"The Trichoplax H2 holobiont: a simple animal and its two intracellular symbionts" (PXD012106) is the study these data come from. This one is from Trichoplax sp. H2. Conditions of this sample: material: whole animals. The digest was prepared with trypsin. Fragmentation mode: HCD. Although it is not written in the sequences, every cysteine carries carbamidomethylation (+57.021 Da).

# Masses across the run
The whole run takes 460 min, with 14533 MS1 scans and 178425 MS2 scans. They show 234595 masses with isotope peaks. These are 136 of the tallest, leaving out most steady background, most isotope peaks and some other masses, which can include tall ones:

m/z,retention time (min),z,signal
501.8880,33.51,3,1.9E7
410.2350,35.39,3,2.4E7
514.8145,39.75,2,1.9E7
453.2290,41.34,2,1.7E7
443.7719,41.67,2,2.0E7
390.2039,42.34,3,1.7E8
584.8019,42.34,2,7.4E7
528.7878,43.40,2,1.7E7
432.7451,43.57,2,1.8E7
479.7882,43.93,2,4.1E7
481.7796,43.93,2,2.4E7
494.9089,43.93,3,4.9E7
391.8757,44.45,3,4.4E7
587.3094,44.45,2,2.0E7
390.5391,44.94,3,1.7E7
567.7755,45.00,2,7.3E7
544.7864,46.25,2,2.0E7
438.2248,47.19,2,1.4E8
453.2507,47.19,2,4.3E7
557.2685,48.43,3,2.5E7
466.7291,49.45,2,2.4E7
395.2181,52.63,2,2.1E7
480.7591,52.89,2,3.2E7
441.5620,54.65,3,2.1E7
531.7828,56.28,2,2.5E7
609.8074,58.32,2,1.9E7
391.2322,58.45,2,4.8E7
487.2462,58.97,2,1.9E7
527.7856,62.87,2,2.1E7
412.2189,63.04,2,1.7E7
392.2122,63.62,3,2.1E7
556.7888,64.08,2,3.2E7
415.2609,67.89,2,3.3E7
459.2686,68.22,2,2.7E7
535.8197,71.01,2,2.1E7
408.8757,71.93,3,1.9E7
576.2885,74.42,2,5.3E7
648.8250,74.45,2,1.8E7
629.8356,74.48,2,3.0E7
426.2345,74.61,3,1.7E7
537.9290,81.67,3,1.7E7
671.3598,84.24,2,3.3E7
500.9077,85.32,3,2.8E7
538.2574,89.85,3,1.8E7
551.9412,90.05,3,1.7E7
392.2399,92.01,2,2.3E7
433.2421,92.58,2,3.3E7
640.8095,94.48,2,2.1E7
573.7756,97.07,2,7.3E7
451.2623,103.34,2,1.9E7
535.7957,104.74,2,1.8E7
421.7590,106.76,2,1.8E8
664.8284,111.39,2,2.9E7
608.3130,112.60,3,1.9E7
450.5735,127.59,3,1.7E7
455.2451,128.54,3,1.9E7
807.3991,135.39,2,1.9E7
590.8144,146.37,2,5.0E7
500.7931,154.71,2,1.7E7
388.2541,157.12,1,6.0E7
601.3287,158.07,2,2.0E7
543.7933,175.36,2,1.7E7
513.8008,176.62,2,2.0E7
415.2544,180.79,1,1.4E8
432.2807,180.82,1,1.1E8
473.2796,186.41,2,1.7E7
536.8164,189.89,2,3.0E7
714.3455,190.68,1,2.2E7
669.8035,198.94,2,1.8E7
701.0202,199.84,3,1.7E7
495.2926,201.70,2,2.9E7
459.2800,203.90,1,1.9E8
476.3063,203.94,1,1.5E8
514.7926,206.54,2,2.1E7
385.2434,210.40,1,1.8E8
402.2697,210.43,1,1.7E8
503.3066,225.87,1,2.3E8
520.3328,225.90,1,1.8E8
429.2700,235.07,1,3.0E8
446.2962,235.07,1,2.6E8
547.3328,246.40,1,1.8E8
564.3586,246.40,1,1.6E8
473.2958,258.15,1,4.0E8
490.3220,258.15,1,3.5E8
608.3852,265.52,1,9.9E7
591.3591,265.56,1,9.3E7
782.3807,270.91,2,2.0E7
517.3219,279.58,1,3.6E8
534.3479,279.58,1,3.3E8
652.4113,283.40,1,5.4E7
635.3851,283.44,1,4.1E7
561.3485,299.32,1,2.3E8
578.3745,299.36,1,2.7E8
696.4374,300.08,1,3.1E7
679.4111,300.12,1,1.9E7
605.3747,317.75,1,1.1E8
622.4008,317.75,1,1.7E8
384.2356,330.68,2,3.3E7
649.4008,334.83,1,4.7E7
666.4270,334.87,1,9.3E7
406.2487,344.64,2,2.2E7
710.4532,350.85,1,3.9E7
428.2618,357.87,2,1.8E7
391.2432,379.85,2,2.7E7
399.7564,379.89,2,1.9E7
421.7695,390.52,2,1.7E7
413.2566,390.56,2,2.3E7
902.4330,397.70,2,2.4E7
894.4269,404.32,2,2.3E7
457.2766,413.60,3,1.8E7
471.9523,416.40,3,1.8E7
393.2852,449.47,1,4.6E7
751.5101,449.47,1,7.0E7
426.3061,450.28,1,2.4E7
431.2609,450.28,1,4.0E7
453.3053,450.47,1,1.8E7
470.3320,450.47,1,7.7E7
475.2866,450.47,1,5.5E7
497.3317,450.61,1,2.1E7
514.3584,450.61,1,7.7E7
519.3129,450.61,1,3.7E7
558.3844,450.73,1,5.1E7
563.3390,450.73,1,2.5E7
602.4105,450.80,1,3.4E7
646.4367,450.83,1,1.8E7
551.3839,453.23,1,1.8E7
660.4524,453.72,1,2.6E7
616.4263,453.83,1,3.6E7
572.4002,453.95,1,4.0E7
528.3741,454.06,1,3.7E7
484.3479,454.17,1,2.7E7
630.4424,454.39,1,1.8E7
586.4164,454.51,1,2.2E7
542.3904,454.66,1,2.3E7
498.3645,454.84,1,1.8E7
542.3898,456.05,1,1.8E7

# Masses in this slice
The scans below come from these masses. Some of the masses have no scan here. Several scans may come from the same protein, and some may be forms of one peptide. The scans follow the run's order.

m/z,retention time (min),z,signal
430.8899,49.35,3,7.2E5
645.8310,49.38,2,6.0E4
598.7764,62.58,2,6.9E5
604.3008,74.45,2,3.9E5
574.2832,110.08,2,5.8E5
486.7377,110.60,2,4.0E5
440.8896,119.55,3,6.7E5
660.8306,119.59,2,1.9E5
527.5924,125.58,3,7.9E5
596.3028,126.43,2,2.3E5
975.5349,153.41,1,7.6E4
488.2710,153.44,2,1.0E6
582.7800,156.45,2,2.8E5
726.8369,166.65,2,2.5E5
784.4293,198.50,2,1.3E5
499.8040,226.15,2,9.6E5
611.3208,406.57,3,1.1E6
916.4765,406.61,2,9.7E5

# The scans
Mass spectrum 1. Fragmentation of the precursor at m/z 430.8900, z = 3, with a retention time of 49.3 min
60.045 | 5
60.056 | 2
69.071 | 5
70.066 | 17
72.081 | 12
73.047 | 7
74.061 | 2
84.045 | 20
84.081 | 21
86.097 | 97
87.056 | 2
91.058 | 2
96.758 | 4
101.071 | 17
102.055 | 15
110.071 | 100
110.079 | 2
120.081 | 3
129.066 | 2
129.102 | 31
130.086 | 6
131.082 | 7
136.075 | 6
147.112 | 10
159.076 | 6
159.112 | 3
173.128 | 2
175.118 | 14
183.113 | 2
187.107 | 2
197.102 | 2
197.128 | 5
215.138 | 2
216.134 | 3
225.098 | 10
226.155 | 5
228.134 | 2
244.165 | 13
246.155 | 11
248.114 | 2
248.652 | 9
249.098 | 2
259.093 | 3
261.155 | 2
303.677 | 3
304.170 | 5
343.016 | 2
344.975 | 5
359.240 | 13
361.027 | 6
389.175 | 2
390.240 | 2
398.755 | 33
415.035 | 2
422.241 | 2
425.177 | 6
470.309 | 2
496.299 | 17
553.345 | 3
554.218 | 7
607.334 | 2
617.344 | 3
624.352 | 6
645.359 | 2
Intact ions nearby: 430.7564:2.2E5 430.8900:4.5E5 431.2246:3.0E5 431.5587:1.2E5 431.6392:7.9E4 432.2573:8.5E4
Peptide: HSAEEIQHIAR
ID confidence: 0.99
From: GST C-terminal domain-containing protein (TRIADDRAFT_28700, B3S4C6, Trichoplax adhaerens)
Marked peaks:
ion	m/z
S immonium	60.05
E-H2O immonium	84.05
L/I immonium	86.10
Q immonium	101.07
E immonium	102.06
H immonium	110.07
SA-CO internal	131.08
SA internal	159.08
y1+	175.12
a2+	197.10
b2+	225.10
y2+	246.16
y4++	248.65
EE internal	259.09
y5-NH3++	304.17
y3+	359.24
b7-H2O++	389.18
b4+	425.18
y4+	496.30
b5+	554.22
y5-NH3+	607.33
y5+	624.35

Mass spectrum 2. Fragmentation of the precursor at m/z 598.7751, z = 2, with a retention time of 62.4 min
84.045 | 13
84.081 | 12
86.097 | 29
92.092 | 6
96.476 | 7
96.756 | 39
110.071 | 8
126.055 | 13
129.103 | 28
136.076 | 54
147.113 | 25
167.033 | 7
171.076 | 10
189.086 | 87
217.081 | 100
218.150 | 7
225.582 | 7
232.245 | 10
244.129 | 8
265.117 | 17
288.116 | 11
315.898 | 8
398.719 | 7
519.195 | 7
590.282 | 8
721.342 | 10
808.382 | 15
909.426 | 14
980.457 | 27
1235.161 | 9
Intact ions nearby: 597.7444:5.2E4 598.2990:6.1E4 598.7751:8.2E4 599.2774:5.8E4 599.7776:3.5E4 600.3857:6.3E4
Peptide: SEATSVDMASAK
ID confidence: 0.99
From: Annexin (TRIADDRAFT_57118, B3S0N9, Trichoplax adhaerens)
Marked peaks:
ion	m/z
E-H2O immonium	84.05
K-NH3 immonium	84.08
y1-H2O+	129.10
y1+	147.11
a2+	189.09
b2+	217.08
y2+	218.15
b3+	288.12
y7+	721.34
y8+	808.38
y9+	909.43
y10+	980.46

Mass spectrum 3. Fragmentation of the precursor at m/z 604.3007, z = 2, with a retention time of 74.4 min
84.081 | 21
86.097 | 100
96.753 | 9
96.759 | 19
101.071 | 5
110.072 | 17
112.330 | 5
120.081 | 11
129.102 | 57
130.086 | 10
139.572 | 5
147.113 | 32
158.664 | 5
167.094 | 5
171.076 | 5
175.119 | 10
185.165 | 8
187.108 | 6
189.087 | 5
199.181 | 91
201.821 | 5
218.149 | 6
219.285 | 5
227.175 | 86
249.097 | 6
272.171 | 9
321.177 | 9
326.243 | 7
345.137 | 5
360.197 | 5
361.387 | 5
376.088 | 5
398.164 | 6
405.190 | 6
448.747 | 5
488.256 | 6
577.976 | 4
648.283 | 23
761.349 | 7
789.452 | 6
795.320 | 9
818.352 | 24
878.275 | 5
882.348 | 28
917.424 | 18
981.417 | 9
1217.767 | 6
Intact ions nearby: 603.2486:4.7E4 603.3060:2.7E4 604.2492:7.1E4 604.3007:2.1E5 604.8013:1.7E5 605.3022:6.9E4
Peptide: LLVSM(+15.99)CQANR
ID confidence: 0.99
From: Annexin (TRIADDRAFT_57118, B3S0N9, Trichoplax adhaerens)
Marked peaks:
ion	m/z
L/I immonium	86.10
Q immonium	101.07
y1+	175.12
VS internal	187.11
a2+	199.18
b2+	227.18
b3+	326.24
y3+	360.20
y6++	398.16
y4+	488.26
y5+	648.28
y6+	795.32
y7-CH4SO+	818.35
y7+	882.35
y8-CH4SO+	917.42
y8+	981.42

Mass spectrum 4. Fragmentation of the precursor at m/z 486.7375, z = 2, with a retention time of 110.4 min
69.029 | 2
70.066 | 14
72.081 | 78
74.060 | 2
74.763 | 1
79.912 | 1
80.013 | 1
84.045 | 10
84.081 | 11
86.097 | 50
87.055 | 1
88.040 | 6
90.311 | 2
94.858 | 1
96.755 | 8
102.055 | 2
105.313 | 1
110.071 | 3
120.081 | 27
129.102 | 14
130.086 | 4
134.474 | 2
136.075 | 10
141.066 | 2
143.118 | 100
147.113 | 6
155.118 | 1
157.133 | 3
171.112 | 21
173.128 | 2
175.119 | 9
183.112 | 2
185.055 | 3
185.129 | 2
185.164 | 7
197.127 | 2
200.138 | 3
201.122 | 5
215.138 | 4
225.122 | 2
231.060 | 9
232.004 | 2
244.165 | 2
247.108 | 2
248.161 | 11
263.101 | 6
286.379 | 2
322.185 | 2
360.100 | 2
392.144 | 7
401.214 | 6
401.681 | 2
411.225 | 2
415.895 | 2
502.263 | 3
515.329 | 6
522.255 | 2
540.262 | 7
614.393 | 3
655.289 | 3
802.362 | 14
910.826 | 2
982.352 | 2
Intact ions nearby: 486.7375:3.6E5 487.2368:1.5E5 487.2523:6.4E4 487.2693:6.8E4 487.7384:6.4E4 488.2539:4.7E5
Peptide: AVFDEYTK
ID confidence: 0.99
From: Annexin (TRIADDRAFT_57118, B3S0N9, Trichoplax adhaerens)
Marked peaks:
ion	m/z
V immonium	72.08
T immonium	74.06
E-H2O immonium	84.05
K-NH3 immonium	84.08
D immonium	88.04
E immonium	102.06
F immonium	120.08
y1-H2O+	129.10
y1-NH3+	130.09
Y immonium	136.08
a2+	143.12
y1+	147.11
b2+	171.11
y2+	248.16
FD internal	263.10
FDE internal	392.14
y6++	401.68
y3+	411.23
y4-H2O+	522.26
y4+	540.26
y5+	655.29
y6+	802.36

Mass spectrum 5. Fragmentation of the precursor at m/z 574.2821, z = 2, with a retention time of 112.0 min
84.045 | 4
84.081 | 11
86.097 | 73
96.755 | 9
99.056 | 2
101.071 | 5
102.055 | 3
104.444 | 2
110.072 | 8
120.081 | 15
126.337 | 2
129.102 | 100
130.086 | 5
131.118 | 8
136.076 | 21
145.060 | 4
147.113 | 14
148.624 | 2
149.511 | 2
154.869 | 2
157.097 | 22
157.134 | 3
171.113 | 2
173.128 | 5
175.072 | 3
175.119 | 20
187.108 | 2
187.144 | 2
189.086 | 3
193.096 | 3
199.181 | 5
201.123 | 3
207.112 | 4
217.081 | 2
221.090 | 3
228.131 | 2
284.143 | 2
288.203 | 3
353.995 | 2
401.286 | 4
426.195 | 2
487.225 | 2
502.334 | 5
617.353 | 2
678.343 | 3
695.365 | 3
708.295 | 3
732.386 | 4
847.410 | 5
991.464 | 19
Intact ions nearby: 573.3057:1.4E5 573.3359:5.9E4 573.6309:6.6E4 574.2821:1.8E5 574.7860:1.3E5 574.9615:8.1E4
Peptide: GVGSDDDTLIR
ID confidence: 0.99
From: Annexin (TRIADDRAFT_57118, B3S0N9, Trichoplax adhaerens)
Marked peaks:
ion	m/z
L/I immonium	86.10
a2+	129.10
GS internal	145.06
b2+	157.10
y1+	175.12
DT-CO internal	189.09
DT internal	217.08
y2+	288.20
y3+	401.29
y9-H2O++	487.23
y4+	502.33
y5+	617.35
y6+	732.39
y7+	847.41
y9+	991.46

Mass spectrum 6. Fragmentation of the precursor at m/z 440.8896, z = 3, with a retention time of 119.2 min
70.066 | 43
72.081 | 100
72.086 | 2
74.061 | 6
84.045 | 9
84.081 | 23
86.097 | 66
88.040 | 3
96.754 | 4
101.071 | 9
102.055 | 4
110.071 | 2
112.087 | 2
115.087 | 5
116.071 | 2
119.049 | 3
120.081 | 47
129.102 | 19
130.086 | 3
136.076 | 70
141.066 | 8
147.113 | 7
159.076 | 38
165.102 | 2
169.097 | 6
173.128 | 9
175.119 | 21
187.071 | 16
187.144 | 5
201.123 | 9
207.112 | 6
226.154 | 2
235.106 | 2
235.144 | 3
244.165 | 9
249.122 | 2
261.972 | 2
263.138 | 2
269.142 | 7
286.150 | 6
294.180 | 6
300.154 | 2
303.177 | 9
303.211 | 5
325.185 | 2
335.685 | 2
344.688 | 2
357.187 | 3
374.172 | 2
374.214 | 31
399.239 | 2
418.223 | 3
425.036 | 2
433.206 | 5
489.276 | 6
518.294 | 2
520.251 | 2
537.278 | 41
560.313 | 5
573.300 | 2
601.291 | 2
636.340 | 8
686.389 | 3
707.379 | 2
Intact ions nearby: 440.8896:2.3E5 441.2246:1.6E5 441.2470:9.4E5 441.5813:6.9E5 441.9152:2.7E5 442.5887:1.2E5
Peptide: DAADLFQAGEKR
ID confidence: 0.99
From: Annexin (TRIADDRAFT_57118, B3S0N9, Trichoplax adhaerens)
Marked peaks:
ion	m/z
E-H2O immonium	84.05
K-NH3 immonium	84.08
L/I immonium	86.10
a1+	88.04
Q immonium	101.07
E immonium	102.06
R-NH3 immonium	112.09
F immonium	120.08
a2+	159.08
y1+	175.12
b2+	187.07
ADL internal	300.15
y2+	303.21
y6-H2O++	335.69
y6++	344.69
y7++	418.22
y4+	489.28
y5+	560.31

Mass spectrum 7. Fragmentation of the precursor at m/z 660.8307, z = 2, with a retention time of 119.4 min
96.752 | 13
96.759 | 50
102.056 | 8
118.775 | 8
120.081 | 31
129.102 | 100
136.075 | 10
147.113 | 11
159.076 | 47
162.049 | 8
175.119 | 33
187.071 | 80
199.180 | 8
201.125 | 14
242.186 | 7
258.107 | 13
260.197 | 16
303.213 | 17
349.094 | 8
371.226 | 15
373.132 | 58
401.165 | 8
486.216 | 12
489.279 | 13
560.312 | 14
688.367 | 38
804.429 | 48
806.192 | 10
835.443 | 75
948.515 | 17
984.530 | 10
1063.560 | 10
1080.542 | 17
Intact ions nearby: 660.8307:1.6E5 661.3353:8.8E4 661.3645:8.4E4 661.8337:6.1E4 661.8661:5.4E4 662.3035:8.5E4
The same neutral mass as scan 6, in a different charge state and at about the same time. Recurring here: scan 6's b2+, y1+, y2+, y4+ and y5+.
Peptide: DAADLFQAGEKR
ID confidence: 0.99
From: Annexin (TRIADDRAFT_57118, B3S0N9, Trichoplax adhaerens)
Marked peaks:
ion	m/z
E immonium	102.06
F immonium	120.08
a2+	159.08
y1+	175.12
b2+	187.07
b3+	258.11
y2+	303.21
b4+	373.13
b5+	486.22
y4+	489.28
y5+	560.31
y6+	688.37
y7+	835.44
y8+	948.52
y9+	1063.56

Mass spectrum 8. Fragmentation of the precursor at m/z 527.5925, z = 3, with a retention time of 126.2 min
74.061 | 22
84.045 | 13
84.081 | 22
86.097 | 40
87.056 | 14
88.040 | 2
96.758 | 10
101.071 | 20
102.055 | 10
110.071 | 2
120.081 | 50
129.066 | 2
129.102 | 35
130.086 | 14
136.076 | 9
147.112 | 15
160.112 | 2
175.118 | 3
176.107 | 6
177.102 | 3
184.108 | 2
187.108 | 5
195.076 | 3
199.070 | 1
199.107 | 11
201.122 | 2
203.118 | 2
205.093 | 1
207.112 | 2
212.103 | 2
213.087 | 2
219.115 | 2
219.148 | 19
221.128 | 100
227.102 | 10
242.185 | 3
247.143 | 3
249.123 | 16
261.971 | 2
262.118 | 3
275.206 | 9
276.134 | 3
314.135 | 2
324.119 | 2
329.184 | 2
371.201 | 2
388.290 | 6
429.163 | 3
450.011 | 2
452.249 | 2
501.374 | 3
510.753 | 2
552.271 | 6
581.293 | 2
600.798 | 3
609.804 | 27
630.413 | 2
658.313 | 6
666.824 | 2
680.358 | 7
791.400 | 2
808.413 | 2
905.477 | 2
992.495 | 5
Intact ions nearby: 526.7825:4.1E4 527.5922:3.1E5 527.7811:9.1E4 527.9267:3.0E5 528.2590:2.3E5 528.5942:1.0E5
Peptide: TFNPESDCEILKK
ID confidence: 0.99
From: Annexin (TRIADDRAFT_57118, B3S0N9, Trichoplax adhaerens)
Marked peaks:
ion	m/z
y1++	74.06
E-H2O immonium	84.05
K-NH3 immonium	84.08
L/I immonium	86.10
N immonium	87.06
D immonium	88.04
E immonium	102.06
F immonium	120.08
y1-H2O+	129.10
y1-NH3+	130.09
y1+	147.11
NP-CO internal	184.11
PE-CO internal	199.11
NP internal	212.10
a2+	221.13
PE internal	227.10
LK internal	242.19
b2+	249.12
FN internal	262.12
y2+	275.21
PES internal	314.14
y3+	388.29
PESD internal	429.16
y4+	501.37
y9-H2O++	552.27
y10-H2O++	600.80
y10++	609.80
y5+	630.41
y11-NH3++	658.31
y11++	666.82
y7+	905.48
y8+	992.50

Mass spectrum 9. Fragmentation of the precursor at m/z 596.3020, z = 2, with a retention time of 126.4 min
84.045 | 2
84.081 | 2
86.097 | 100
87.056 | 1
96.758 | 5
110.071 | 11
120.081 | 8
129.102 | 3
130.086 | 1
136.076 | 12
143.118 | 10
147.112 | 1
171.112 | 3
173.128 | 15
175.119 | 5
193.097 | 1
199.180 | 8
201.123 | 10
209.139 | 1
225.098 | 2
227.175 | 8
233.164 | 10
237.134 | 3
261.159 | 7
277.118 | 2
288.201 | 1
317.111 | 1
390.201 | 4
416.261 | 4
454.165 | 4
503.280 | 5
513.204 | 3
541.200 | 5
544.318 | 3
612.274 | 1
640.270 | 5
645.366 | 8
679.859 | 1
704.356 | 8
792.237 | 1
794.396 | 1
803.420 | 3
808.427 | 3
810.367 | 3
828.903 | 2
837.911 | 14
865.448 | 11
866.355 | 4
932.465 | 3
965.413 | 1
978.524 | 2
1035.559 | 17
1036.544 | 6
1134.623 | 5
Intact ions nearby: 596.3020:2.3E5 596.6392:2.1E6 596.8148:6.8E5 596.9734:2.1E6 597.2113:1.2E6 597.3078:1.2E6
Compared with scan 3, this peptide measures about 16.00 Da lighter. The peaks in common include that scan's b2+ and y1+. Moved by the same mass: that scan's y7+ to 866.36, y8+ to 965.41.
Peptide: LLVSMCQANR
ID confidence: 0.95
From: Annexin (TRIADDRAFT_57118, B3S0N9, Trichoplax adhaerens)
Marked peaks:
ion	m/z
Q-NH3 immonium	84.05
L/I immonium	86.10
N immonium	87.06
y1+	175.12
a2+	199.18
b2+	227.18
b5+	544.32
b6+	704.36
y7+	866.36
y8+	965.41
Apparently also in the isolation window: ISNDSHVGLGYTQQLR/3 at m/z 596.64, with b2+ 201.12, y2+ 288.20, y3+ 416.26, y5+ 645.37, y6+ 808.43, b8+ 810.37, y7+ 865.45, y9+ 1035.56, y10+ 1134.62

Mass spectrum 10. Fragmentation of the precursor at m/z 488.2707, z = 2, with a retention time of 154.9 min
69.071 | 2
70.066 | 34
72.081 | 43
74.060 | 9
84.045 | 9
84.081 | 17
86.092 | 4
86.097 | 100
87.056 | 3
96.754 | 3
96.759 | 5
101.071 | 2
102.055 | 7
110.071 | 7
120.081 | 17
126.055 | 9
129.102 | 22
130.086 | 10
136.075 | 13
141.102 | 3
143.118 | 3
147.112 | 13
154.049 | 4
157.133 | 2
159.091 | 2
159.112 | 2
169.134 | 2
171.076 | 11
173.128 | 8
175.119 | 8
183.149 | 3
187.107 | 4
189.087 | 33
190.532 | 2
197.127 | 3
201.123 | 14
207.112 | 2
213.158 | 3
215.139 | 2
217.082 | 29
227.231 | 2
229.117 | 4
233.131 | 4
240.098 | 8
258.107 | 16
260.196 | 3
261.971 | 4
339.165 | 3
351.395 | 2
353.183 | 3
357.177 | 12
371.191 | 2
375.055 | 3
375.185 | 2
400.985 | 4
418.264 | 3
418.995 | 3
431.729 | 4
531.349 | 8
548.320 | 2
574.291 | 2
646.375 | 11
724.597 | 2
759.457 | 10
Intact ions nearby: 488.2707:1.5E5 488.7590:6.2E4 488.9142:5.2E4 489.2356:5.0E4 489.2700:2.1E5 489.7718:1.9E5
Peptide: SEIDLASIK
ID confidence: 0.99
From: Annexin (TRIADDRAFT_57118, B3S0N9, Trichoplax adhaerens)
Marked peaks:
ion	m/z
E-H2O immonium	84.05
K-NH3 immonium	84.08
L/I immonium	86.10
E immonium	102.06
y1-H2O+	129.10
y1-NH3+	130.09
y1+	147.11
a2+	189.09
y4-NH3++	201.12
b2+	217.08
y2+	260.20
y4+	418.26
y5+	531.35
y6+	646.38
y7+	759.46

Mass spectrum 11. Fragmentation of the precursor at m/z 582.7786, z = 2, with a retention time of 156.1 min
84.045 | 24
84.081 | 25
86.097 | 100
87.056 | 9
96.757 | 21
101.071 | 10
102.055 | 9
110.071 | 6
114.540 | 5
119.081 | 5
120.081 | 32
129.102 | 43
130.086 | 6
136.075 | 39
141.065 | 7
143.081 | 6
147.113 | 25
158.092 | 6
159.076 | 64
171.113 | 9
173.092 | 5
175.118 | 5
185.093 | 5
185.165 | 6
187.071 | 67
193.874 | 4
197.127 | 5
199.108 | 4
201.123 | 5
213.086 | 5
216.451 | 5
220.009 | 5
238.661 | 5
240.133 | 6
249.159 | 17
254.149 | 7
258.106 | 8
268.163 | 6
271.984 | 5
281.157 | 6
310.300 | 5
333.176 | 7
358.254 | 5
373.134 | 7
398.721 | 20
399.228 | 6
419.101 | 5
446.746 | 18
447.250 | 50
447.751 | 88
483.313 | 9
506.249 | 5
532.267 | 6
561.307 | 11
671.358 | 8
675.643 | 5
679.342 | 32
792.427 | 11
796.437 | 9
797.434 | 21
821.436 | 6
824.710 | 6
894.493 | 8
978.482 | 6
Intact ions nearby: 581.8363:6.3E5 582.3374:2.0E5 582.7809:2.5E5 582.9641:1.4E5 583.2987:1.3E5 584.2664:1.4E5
Relative to scan 7, this peptide measures about 156.10 Da lighter. The peaks in common include that scan's b2+, b3+ and b4+. Moved by the same mass: scan 7's y2+ to 147.11 (y1+ here), y4+ to 333.18 (y3+ here), y6+ to 532.27 (y5+ here), y7+ to 679.34 (y6+ here), y8+ to 792.43 (y7+ here).
Peptide: DAADLFQAGEK
ID confidence: 0.99
From: Annexin (TRIADDRAFT_57118, B3S0N9, Trichoplax adhaerens)
Marked peaks:
ion	m/z
E-H2O immonium	84.05
K-NH3 immonium	84.08
L/I immonium	86.10
Q immonium	101.07
E immonium	102.06
F immonium	120.08
y1-H2O+	129.10
y1-NH3+	130.09
y1+	147.11
a2+	159.08
b2+	187.07
b3+	258.11
y3+	333.18
b4+	373.13
y5+	532.27
y6+	679.34
y7+	792.43
y9+	978.48

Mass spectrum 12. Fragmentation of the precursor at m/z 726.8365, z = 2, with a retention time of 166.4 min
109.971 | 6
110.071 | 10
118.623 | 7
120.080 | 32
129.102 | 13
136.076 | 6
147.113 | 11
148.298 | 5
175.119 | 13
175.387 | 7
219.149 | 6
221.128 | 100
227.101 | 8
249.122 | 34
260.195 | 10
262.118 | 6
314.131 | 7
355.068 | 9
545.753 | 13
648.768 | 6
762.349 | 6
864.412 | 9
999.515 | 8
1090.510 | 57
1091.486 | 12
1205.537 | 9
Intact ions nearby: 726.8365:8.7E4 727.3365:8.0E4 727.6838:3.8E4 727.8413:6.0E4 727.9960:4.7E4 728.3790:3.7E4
Relative to scan 8, the neutral mass is about 128.10 Da lighter. Recurring here: that scan's b2+ and y1+. Shifted by that mass, divided by the ion's charge: scan 8's y3+ to 260.20 (y2+ here), y8+ to 864.41 (y7+ here), y10++ to 545.75 (y9++ here).
Peptide: TFNPESDCEILK
ID confidence: 0.90
From: Annexin (TRIADDRAFT_57118, B3S0N9, Trichoplax adhaerens)
Marked peaks:
ion	m/z
F immonium	120.08
y1-H2O+	129.10
y1+	147.11
a2+	221.13
PE internal	227.10
b2+	249.12
y2+	260.20
FN internal	262.12
y9++	545.75
y7+	864.41
y9+	1090.51

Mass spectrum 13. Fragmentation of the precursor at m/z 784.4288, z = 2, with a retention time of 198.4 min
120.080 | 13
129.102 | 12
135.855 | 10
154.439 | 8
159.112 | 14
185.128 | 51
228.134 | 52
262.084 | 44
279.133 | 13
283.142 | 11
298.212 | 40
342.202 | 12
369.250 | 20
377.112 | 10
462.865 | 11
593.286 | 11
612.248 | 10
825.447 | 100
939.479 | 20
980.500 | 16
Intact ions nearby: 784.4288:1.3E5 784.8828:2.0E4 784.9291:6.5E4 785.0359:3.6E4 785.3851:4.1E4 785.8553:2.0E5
Peptide: AILALM(+15.99)NPPAVQDAK
ID confidence: 0.90
From: Annexin (TRIADDRAFT_57118, B3S0N9, Trichoplax adhaerens)
Marked peaks:
ion	m/z
y1-H2O+	129.10
b2+	185.13
VQ internal	228.13
M(+15.99)N internal	262.08
b3+	298.21
b4+	369.25
y8+	825.45
y9+	939.48

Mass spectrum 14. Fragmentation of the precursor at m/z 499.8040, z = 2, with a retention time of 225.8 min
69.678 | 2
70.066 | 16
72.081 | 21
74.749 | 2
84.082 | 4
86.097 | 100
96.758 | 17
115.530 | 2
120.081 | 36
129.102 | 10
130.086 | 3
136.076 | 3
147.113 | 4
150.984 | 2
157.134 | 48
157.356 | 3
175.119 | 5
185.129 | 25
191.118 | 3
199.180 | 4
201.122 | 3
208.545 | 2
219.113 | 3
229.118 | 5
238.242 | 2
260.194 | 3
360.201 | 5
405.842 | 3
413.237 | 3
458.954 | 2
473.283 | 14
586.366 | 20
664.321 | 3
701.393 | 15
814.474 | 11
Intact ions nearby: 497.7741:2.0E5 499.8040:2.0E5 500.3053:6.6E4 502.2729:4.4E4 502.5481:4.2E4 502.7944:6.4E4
Peptide: AIIDILANR
ID confidence: 0.99
From: Annexin (TRIADDRAFT_57118, B3S0N9, Trichoplax adhaerens)
Marked peaks:
ion	m/z
L/I immonium	86.10
a2+	157.13
y1+	175.12
b2+	185.13
ID-CO internal	201.12
ID internal	229.12
y3+	360.20
b4+	413.24
y4+	473.28
y5+	586.37
y6+	701.39
y7+	814.47

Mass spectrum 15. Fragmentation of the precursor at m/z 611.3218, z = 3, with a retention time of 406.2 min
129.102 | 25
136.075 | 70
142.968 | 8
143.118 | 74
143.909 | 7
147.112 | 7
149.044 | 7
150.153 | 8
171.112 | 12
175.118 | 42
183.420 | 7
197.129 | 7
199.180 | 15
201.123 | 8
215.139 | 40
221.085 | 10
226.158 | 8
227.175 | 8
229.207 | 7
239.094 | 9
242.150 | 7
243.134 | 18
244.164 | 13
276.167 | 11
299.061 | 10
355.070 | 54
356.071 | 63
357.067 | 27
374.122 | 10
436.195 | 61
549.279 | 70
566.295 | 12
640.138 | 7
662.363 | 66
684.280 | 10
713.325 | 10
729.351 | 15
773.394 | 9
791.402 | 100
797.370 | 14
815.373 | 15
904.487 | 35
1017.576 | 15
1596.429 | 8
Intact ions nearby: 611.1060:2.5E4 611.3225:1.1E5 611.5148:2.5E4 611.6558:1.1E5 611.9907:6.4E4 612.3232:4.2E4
Peptide: GLGTDEEILIEILCTR
ID confidence: 0.99
From: Annexin (TRIADDRAFT_57118, B3S0N9, Trichoplax adhaerens)
Marked peaks:
ion	m/z
a2+	143.12
b2+	171.11
y1+	175.12
IL-CO internal	199.18
EI-CO internal	215.14
IL internal	227.18
EI internal	243.13
y2+	276.17
y3+	436.20
y4+	549.28
y5+	662.36
b7-H2O+	684.28
y6-H2O+	773.39
y6+	791.40
b8-H2O+	797.37
b8+	815.37
y7+	904.49
y8+	1017.58

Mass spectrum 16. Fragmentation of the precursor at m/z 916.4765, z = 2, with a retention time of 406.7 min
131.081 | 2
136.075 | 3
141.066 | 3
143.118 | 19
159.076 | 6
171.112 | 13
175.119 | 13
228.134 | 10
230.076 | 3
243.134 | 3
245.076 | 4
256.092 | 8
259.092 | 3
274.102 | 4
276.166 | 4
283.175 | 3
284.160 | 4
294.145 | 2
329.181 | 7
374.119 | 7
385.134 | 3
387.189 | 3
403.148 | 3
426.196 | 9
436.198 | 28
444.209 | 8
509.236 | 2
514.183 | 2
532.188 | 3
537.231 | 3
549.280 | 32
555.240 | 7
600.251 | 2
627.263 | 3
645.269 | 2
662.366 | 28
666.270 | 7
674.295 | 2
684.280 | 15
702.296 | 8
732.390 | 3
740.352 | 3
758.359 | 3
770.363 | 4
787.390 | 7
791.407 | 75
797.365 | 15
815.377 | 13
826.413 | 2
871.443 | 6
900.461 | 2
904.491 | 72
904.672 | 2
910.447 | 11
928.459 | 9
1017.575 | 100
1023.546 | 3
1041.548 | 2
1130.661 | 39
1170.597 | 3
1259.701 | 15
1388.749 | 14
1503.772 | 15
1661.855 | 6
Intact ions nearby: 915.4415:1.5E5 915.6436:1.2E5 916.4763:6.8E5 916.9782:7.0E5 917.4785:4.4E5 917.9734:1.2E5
The same neutral mass as scan 15, in a different charge state. Recurring here: scan 15's y1+, y2+, y3+, y4+, y5+, y6+, y7+ and y8+.
Peptide: GLGTDEEILIEILCTR
ID confidence: 0.99
From: Annexin (TRIADDRAFT_57118, B3S0N9, Trichoplax adhaerens)
Marked peaks:
ion	m/z
GT-CO internal	131.08
GT-H2O internal	141.07
a2+	143.12
GT internal	159.08
b2+	171.11
y1+	175.12
b3+	228.13
EI internal	243.13
DE internal	245.08
GTD-H2O internal	256.09
EE internal	259.09
GTD internal	274.10
y2+	276.17
b4+	329.18
DEE internal	374.12
LGTD internal	387.19
GTDE internal	403.15
b5-H2O+	426.20
y3+	436.20
b5+	444.21
y4+	549.28
b6-H2O+	555.24
y5+	662.37
a7+	674.30
b7-H2O+	684.28
b7+	702.30
y6+	791.41
b8-H2O+	797.37
b8+	815.38
a9+	900.46
y7+	904.49
b9-H2O+	910.45
b9+	928.46
y8+	1017.58
b10+	1041.55
y9+	1130.66
b11+	1170.60
y10+	1259.70
y11+	1388.75
y12+	1503.77

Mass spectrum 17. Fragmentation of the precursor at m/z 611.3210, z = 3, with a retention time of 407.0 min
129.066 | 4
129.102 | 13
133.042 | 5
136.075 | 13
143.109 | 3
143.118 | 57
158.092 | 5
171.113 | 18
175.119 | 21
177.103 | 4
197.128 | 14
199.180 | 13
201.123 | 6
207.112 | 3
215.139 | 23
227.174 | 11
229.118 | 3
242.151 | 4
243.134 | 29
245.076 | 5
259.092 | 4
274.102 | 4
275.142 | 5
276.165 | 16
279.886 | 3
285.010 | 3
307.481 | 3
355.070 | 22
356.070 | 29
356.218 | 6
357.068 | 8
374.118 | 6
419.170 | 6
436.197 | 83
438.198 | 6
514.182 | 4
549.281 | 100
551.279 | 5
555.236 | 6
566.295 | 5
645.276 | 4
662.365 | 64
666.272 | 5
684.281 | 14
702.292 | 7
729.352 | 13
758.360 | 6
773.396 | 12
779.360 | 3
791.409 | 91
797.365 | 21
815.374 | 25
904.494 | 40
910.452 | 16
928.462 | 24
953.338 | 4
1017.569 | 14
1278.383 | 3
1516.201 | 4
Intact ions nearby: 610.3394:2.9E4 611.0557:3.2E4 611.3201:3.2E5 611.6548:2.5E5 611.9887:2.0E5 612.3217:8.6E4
Same precursor as scan 15. Shared peaks include scan 15's y1+, y2+, y3+, y4+, y5+, y6+, y7+ and y8+.
Peptide: GLGTDEEILIEILCTR
ID confidence: 0.99
From: Annexin (TRIADDRAFT_57118, B3S0N9, Trichoplax adhaerens)
Marked peaks:
ion	m/z
C(cam) immonium	133.04
a2+	143.12
y1-NH3+	158.09
b2+	171.11
y1+	175.12
IL-CO internal	199.18
EI-CO internal	215.14
IL internal	227.17
EI internal	243.13
DE internal	245.08
EE internal	259.09
GTD internal	274.10
y4++	275.14
y2+	276.17
EIL internal	356.22
DEE internal	374.12
y3-NH3+	419.17
y3+	436.20
y4+	549.28
b6-H2O+	555.24
y5+	662.37
b7-H2O+	684.28
b7+	702.29
y6-H2O+	773.40
y6+	791.41
b8-H2O+	797.37
b8+	815.37
y7+	904.49
b9-H2O+	910.45
b9+	928.46
y8+	1017.57

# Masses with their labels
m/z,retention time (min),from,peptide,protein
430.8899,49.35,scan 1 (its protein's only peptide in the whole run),HSAEEIQHIAR,GST C-terminal domain-containing protein (B3S4C6) (rests on one peptide)
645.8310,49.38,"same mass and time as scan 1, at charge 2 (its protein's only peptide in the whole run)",HSAEEIQHIAR,GST C-terminal domain-containing protein (B3S4C6) (rests on one peptide)
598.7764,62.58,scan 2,SEATSVDMASAK,Annexin (B3S0N9)
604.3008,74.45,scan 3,LLVSM(+15.99)CQANR,Annexin (B3S0N9)
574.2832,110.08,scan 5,GVGSDDDTLIR,Annexin (B3S0N9)
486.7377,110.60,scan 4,AVFDEYTK,Annexin (B3S0N9)
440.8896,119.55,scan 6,DAADLFQAGEKR,Annexin (B3S0N9)
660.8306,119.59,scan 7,DAADLFQAGEKR,Annexin (B3S0N9)
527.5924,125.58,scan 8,TFNPESDCEILKK,Annexin (B3S0N9)
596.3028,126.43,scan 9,LLVSMCQANR,Annexin (B3S0N9)
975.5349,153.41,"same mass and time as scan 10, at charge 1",SEIDLASIK,Annexin (B3S0N9)
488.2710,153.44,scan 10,SEIDLASIK,Annexin (B3S0N9)
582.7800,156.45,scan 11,DAADLFQAGEK,Annexin (B3S0N9)
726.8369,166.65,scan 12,TFNPESDCEILK,Annexin (B3S0N9)
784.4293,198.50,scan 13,AILALM(+15.99)NPPAVQDAK,Annexin (B3S0N9)
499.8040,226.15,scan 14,AIIDILANR,Annexin (B3S0N9)
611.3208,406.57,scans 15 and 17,GLGTDEEILIEILCTR,Annexin (B3S0N9)
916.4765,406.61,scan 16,GLGTDEEILIEILCTR,Annexin (B3S0N9)

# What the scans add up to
- Scans 2, 3, 4, 5, 6, 7, 8, 9, 10, 11, 12, 13, 14, 15, 16 and 17: 12 peptides of Annexin (TRIADDRAFT_57118, B3S0N9, Trichoplax adhaerens). These scans cover residues 20-32, 43-51, 86-100, 108-123, 156-177, 179-190, 212-219, 265-275 and 281-289 of its 323 residues.